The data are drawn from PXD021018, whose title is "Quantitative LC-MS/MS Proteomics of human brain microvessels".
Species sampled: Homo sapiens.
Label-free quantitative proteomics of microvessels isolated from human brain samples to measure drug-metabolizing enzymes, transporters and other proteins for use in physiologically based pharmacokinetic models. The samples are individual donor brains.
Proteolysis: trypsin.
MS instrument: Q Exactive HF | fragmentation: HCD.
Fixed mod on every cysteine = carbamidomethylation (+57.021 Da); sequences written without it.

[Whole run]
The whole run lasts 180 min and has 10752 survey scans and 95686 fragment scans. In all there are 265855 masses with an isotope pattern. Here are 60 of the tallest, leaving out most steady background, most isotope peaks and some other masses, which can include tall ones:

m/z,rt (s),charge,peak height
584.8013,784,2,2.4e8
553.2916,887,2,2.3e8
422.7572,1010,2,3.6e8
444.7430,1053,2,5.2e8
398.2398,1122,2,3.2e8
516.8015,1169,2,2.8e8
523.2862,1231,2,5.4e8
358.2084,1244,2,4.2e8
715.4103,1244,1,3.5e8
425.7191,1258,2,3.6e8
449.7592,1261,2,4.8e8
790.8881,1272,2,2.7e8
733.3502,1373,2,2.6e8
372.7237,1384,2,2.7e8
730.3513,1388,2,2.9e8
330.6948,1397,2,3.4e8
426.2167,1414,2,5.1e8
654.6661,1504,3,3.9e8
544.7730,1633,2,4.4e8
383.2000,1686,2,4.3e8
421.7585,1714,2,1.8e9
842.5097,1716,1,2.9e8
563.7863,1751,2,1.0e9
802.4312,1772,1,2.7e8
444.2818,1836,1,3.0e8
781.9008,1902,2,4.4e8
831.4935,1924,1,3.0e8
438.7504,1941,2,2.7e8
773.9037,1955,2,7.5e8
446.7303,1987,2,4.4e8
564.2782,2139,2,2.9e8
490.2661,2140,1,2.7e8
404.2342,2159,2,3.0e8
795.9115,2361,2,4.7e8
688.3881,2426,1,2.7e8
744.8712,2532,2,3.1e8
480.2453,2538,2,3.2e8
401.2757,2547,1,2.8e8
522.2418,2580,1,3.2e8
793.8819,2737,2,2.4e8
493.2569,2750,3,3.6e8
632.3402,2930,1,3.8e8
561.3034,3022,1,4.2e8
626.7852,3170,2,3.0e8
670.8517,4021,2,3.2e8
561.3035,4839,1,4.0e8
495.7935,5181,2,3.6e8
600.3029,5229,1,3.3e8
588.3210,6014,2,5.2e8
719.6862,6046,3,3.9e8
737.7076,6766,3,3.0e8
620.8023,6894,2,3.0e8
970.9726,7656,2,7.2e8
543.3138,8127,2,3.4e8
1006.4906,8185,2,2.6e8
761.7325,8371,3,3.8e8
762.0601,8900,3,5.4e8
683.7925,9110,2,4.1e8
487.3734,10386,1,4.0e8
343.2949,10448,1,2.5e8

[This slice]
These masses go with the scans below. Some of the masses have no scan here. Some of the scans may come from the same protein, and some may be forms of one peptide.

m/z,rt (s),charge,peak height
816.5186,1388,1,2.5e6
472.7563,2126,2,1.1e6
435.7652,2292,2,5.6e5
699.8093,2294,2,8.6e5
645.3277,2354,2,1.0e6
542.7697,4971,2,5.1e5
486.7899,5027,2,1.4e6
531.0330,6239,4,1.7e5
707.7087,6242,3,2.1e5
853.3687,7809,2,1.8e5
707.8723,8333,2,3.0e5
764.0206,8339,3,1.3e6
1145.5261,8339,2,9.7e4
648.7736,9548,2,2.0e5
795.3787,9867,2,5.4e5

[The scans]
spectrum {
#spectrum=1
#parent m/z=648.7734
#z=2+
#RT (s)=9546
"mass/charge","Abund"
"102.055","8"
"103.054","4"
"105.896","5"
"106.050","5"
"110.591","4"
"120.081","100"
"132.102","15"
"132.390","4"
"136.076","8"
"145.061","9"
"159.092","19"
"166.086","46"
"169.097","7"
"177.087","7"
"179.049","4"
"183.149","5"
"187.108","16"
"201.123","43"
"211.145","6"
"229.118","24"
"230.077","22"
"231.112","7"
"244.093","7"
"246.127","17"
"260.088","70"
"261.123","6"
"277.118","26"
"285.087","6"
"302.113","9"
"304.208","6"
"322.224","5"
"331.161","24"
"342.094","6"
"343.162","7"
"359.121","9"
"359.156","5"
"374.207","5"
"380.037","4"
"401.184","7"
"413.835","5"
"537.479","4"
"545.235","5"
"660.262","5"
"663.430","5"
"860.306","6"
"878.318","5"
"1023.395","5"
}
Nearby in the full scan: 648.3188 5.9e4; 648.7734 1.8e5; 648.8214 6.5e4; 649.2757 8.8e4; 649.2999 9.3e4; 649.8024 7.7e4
Explained peaks:
166.086 y1
145.061 b2
260.088 b3
359.156 b4
545.235 b5
660.262 b6
277.118 y2-H2O
331.161 a4
201.123 int. DI-CO
229.118 int. DI
230.077 int. DN
244.093 int. NE
302.113 int. WD
343.162 int. IDN
359.121 int. DNE
401.184 int. DVW
102.055 imm E
120.081 imm F
159.092 imm W
Possible sequences: {"SGDVWDIDNEF": "very high, 99%"}
From: Transferrin receptor protein 1 (TFRC, P02786)

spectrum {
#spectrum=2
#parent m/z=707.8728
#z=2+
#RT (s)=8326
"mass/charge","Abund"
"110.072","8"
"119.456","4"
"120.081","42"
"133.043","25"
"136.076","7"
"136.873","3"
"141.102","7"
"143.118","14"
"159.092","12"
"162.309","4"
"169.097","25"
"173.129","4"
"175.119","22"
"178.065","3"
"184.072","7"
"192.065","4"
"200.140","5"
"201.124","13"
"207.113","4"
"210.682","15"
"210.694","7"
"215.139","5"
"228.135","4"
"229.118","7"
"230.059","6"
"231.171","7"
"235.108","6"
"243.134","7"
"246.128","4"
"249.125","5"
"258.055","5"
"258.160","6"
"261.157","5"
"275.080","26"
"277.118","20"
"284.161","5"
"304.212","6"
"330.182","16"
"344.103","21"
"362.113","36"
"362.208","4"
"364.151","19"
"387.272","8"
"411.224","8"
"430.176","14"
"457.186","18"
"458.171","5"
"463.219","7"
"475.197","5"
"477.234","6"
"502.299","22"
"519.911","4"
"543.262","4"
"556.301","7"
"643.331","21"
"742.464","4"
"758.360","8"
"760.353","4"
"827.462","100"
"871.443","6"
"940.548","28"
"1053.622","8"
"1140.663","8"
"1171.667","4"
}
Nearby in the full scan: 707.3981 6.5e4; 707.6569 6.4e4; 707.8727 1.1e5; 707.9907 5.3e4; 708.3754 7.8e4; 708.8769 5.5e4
Explained peaks:
175.119 y1
387.272 y3
502.299 y4
827.462 y7
940.548 y8
1053.622 y9
1140.663 y10
275.080 b2
362.113 b3
475.197 b4
258.055 b2-NH3
344.103 b3-H2O
457.186 b4-H2O
458.171 b4-NH3
133.043 a1
173.129 int. SL-CO
201.124 int. SL
229.118 int. LD
Possible sequences: {"CNSLLPLDDIVR": "very high, 99%"}
From: Inositol 1,4,5-trisphosphate-gated calcium channel ITPR1 (ITPR1, Q14643) (or a close relative)

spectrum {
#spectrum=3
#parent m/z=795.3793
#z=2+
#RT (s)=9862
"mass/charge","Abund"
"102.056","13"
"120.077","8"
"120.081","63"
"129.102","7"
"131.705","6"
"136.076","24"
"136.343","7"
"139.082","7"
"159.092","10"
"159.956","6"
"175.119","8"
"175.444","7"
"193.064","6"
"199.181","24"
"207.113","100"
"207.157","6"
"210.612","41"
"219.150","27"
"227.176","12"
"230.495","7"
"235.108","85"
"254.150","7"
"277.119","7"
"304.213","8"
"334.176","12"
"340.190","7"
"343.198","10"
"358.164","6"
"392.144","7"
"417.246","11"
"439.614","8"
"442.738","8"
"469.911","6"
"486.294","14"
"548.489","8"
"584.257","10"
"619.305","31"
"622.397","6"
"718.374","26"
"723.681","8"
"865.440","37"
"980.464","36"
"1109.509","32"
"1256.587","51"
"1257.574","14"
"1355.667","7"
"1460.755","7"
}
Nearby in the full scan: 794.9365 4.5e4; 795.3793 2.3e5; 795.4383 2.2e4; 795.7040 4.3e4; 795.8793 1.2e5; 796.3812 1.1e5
Explained peaks:
175.119 y1
417.246 y3
619.305 y5
718.374 y6
865.440 y7
980.464 y8
1109.509 y9
1256.587 y10
235.108 b2
334.176 b3
207.113 a2
277.119 int. FE
358.164 int. DEL
392.144 int. FED
102.056 imm E
120.081 imm F
Possible sequences: {"SFVFEDFVSDELR": "very high, 99%"}
From: Inactive C-alpha-formylglycine-generating enzyme 2 (SUMF2, Q8NBJ7)

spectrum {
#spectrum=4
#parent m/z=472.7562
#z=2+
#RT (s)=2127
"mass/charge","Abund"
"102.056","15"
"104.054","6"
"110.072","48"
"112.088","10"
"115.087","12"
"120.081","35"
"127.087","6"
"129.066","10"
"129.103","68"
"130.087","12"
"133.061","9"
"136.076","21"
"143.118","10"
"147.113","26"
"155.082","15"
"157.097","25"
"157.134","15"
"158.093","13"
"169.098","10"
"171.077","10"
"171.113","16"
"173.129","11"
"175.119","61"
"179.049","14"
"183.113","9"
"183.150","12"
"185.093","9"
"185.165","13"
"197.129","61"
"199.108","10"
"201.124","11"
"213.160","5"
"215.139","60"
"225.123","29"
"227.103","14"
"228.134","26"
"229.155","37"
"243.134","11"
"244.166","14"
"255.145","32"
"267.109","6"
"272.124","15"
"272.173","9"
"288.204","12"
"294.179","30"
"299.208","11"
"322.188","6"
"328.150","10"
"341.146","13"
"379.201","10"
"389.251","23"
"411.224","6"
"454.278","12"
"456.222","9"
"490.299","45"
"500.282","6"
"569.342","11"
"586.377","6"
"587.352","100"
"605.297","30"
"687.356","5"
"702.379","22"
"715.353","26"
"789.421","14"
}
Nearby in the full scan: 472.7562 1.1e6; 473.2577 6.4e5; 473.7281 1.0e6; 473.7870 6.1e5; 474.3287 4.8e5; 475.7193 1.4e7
Explained peaks:
175.119 y1
288.204 y2
389.251 y3
490.299 y4
587.352 y5
294.179 y5++
702.379 y6
243.134 b2
158.093 y1-NH3
569.342 y5-H2O
225.123 b2-H2O
102.056 a1
215.139 a2
112.088 imm R-NH3
Possible sequences: {"ELDPTTLR": "very high, 99%"}
From: Inositol 1,4,5-trisphosphate-gated calcium channel ITPR1 (ITPR1, Q14643)

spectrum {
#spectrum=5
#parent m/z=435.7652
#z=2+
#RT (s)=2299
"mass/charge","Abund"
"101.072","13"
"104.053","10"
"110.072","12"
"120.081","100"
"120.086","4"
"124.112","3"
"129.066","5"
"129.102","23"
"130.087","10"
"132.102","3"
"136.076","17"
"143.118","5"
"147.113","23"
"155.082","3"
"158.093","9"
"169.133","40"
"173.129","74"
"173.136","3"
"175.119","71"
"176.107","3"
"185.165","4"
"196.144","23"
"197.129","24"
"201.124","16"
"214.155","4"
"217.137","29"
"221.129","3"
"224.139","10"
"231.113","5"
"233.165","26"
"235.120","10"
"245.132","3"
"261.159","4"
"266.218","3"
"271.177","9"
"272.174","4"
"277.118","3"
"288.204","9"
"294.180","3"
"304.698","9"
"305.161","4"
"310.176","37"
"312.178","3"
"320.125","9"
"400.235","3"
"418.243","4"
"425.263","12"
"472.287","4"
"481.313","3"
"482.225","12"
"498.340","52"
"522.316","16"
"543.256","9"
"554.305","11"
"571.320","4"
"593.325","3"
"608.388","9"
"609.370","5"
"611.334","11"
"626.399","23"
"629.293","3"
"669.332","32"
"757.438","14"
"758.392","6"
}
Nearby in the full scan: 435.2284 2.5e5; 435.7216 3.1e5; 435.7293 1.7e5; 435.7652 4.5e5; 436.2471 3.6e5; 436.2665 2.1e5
Explained peaks:
175.119 y1
288.204 y2
498.340 y4
626.399 y5
757.438 y6
245.132 b2
158.093 y1-NH3
271.177 y2-NH3
481.313 y4-NH3
609.370 y5-NH3
217.137 a2
101.072 imm Q
104.053 imm M
Possible sequences: {"IMQPILR": "very high, 99%"}
From: Inositol 1,4,5-trisphosphate-gated calcium channel ITPR1 (ITPR1, Q14643) (or a close relative)

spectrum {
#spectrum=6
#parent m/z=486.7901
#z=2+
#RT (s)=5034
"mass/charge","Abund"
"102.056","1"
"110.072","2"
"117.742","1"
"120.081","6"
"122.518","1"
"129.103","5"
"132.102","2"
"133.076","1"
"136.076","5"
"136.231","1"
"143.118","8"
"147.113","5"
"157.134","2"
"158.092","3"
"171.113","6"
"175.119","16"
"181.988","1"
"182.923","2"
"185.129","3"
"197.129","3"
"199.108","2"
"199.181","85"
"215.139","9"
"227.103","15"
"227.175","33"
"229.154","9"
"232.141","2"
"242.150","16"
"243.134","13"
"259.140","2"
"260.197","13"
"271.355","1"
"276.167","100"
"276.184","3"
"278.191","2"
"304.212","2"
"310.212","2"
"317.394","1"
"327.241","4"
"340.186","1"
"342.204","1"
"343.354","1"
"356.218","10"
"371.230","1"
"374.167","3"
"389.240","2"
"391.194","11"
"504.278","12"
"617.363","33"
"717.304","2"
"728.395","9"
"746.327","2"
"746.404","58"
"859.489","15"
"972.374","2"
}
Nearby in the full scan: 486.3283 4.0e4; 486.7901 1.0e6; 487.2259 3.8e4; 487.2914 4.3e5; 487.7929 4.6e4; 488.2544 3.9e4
Explained peaks:
175.119 y1
391.194 y3
504.278 y4
617.363 y5
746.404 y6
859.489 y7
227.175 b2
356.218 b3
158.092 y1-NH3
374.167 y3-NH3
728.395 y6-H2O
199.181 a2
197.129 int. LT-H2O
215.139 int. LT
243.134 int. LE
102.056 imm E
Possible sequences: {"ILELLTDR": "high, 90%", "ILELLDTR": "very low, 10%"}
The peaks leave doubt about the order of one residue pair.
From: Maestro heat-like repeat-containing protein family member 2B (MROH2B, Q7Z745)

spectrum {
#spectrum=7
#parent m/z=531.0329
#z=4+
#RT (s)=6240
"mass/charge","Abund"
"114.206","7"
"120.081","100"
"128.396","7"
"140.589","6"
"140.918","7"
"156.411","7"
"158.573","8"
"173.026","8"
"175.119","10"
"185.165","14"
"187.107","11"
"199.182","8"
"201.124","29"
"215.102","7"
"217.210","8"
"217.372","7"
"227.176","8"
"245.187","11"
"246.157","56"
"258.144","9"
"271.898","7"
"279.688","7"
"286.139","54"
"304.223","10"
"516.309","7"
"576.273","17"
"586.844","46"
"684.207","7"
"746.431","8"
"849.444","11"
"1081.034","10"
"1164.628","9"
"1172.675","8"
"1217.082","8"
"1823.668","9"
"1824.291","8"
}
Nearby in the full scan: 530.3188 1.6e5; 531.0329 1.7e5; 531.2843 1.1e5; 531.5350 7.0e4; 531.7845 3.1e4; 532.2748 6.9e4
Explained peaks:
175.119 y1
246.157 y2
576.273 y5
215.102 b2
1172.675 b10
586.844 b10++
187.107 a2
199.182 int. LL-CO
227.176 int. LL
120.081 imm F
Possible sequences: {"VDVLHRPELLFPENTDAR": "high, 90%"}
From: Inositol 1,4,5-trisphosphate-gated calcium channel ITPR1 (ITPR1, Q14643)

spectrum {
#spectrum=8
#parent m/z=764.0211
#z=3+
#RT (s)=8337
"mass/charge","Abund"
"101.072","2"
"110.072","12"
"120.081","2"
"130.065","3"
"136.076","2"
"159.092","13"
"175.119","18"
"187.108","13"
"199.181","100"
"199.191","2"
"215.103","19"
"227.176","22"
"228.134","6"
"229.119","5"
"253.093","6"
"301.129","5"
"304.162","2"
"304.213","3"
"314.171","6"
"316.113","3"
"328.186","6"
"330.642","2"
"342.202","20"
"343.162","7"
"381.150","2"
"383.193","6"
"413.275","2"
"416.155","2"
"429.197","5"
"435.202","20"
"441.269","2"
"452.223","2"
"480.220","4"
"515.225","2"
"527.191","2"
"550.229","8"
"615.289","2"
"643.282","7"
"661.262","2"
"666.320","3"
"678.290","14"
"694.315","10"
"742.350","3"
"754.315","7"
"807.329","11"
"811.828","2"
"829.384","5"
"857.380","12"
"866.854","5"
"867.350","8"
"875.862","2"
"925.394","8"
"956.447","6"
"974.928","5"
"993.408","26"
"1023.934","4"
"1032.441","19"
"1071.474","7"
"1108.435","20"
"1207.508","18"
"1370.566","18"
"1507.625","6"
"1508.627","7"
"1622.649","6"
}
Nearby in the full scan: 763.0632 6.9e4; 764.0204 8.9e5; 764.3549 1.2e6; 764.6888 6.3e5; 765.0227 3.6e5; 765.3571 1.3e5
Explained peaks:
175.119 y1
304.162 y2
435.202 y3
550.229 y4
678.290 y5
807.329 y6
993.408 y7
1108.435 y8
1207.508 y9
1370.566 y10
1507.625 y11
754.315 y11++
1622.649 y12
811.828 y12++
875.862 y13++
925.394 y14++
974.928 y15++
1032.441 y16++
227.176 b2
342.202 b3
441.269 b4
661.262 y5-NH3
330.642 y5-H2O++
866.854 y13-H2O++
867.350 y13-NH3++
1023.934 y16-NH3++
199.181 a2
413.275 a4
187.108 int. DV-CO
215.103 int. DV
228.134 int. VQ
229.119 int. ID
253.093 int. DH
301.129 int. HY
314.171 int. DVV
328.186 int. IDV
343.162 int. VQD
381.150 int. QDH
416.155 int. DHY
480.220 int. VQDH
515.225 int. DHYV
101.072 imm Q
110.072 imm H
136.076 imm Y
159.092 imm W
1508.627 y11 13C
Possible sequences: {"IIDVVQDHYVDWEQDMER": "very high, 99%"}
From: LEM domain-containing protein 2 (LEMD2, Q8NC56)

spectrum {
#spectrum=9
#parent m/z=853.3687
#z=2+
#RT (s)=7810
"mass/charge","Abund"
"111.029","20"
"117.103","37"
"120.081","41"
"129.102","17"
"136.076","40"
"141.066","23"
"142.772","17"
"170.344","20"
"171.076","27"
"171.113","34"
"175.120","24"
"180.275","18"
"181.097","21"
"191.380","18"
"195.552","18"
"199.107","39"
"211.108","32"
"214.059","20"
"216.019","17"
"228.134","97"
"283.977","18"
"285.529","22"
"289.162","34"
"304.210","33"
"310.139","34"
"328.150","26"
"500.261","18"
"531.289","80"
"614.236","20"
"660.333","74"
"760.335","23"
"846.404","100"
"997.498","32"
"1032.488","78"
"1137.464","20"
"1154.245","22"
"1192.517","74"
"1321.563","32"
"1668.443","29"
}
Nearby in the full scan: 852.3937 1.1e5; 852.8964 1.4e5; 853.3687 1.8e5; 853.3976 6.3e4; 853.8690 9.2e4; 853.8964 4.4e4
Explained peaks:
175.120 y1
289.162 y2
531.289 y4
660.333 y5
846.404 y6
1032.488 y7
1192.517 y8
1321.563 y9
760.335 y11++
310.139 int. EPT-H2O
328.150 int. EPT
Possible sequences: {"GEPTECWWEEINR": "very high, 99%"}
From: Dermatopontin (DPT, Q07507)

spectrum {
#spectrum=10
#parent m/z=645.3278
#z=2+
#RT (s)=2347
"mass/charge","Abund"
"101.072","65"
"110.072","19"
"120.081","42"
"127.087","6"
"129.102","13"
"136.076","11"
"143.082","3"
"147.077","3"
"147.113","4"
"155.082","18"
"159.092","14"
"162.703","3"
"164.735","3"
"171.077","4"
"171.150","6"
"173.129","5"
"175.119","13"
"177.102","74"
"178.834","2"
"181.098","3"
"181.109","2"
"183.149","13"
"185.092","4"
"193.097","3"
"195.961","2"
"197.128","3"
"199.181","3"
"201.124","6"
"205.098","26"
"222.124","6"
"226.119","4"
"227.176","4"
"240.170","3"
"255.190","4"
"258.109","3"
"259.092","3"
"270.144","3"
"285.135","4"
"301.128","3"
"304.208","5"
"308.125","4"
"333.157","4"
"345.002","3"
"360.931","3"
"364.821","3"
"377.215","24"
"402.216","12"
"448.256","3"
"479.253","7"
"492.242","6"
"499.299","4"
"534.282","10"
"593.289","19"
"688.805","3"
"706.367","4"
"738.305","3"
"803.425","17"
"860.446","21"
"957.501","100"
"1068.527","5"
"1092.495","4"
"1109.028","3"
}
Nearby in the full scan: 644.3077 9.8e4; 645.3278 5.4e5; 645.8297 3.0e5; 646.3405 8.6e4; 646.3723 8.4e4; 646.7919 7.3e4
Explained peaks:
175.119 y1
377.215 y3
492.242 y4
593.289 y5
706.367 y6
803.425 y7
402.216 y7++
860.446 y8
957.501 y9
479.253 y9++
205.098 b2
333.157 b3
1068.527 y10-NH3
534.282 y10-H2O++
177.102 a2
127.087 int. PG-CO
155.082 int. PG
226.119 int. QP
101.072 imm Q
120.081 imm F
Possible sequences: {"GFQPGPITDTTR": "very high, 99%"}
From: LEM domain-containing protein 2 (LEMD2, Q8NC56)

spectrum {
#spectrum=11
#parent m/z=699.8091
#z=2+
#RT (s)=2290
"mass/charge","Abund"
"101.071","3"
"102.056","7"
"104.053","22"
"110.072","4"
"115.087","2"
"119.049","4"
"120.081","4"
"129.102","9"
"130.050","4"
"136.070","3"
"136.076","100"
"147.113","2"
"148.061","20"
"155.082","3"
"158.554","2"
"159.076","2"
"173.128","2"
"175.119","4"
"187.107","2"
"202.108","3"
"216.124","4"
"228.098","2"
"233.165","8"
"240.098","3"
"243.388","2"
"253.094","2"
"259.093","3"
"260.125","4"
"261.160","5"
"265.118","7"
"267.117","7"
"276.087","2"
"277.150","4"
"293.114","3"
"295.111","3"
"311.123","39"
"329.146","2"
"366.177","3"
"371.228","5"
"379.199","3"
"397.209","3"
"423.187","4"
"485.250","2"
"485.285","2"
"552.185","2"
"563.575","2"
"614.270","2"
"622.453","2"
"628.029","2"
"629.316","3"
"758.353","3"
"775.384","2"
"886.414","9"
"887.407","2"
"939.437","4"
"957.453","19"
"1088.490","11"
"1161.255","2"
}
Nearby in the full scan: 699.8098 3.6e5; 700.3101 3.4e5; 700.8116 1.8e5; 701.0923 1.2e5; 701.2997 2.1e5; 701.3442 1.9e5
Explained peaks:
148.061 y1
311.123 y2
371.228 b3
629.316 b5
758.353 b6
886.414 b7
957.453 b8
1088.490 b9
130.050 y1-H2O
293.114 y2-H2O
939.437 b8-H2O
259.093 int. EE
267.117 int. MY-CO
295.111 int. MY
329.146 int. EQA
101.071 imm Q
102.056 imm E
104.053 imm M
136.076 imm Y
Possible sequences: {"KLEEEEQAMYE": "very high, 99%"}
From: LEM domain-containing protein 2 (LEMD2, Q8NC56)

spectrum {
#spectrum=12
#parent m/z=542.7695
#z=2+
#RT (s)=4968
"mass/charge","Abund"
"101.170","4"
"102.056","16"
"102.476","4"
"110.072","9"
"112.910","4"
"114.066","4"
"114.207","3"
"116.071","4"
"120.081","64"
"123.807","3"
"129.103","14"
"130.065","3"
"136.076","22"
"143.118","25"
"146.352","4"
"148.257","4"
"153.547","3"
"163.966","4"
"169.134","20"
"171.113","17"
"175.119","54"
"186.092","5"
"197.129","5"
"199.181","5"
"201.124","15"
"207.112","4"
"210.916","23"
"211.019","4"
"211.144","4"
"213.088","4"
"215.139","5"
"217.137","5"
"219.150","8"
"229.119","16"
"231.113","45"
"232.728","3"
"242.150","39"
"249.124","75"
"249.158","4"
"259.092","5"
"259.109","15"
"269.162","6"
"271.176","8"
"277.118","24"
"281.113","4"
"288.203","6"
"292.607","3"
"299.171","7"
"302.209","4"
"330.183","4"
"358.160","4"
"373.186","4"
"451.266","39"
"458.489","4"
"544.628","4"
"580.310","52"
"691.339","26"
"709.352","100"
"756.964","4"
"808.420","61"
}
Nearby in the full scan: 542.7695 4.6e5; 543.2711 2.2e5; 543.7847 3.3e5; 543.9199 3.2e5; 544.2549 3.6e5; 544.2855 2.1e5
Explained peaks:
175.119 y1
288.203 y2
451.266 y3
580.310 y4
709.352 y5
808.420 y6
277.118 b2
271.176 y2-NH3
691.339 y5-H2O
259.109 b2-H2O
102.056 a1
249.124 a2
201.124 int. VE-CO
229.119 int. VE
259.092 int. EE
358.160 int. VEE
120.081 imm F
136.076 imm Y
Possible sequences: {"EFVEEYLR": "very high, 99%"}
From: Inositol 1,4,5-trisphosphate-gated calcium channel ITPR1 (ITPR1, Q14643)

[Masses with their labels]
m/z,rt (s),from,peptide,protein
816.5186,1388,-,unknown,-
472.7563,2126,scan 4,ELDPTTLR,ITPR1
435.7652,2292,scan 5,IMQPILR,ITPR1 (or a close relative)
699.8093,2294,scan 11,KLEEEEQAMYE,LEMD2
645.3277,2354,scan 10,GFQPGPITDTTR,LEMD2
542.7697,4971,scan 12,EFVEEYLR,ITPR1
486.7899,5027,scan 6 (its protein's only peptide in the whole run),ILELLTDR,MROH2B (rests on one peptide)
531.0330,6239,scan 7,VDVLHRPELLFPENTDAR,ITPR1
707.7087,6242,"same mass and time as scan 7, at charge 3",VDVLHRPELLFPENTDAR,ITPR1
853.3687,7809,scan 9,GEPTECWWEEINR,DPT
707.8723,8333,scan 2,CNSLLPLDDIVR,ITPR1 (or a close relative)
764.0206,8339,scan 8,IIDVVQDHYVDWEQDMER,LEMD2
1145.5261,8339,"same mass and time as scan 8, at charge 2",IIDVVQDHYVDWEQDMER,LEMD2
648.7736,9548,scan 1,SGDVWDIDNEF,TFRC
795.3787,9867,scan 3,SFVFEDFVSDELR,SUMF2

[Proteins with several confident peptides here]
- Scans 2, 4, 5, 7 and 12: 5 peptides of Inositol 1,4,5-trisphosphate-gated calcium channel ITPR1 (ITPR1, Q14643). These scans cover residues 369-376, 839-846, 1406-1417, 1636-1653 and 1973-1979 of its 2758 residues. 2 of the peptides could also come from a close relative.
- Scans 8, 10 and 11: 3 peptides of LEM domain-containing protein 2 (LEMD2, Q8NC56). These scans cover residues 17-28, 403-413 and 418-435 of its 503 residues.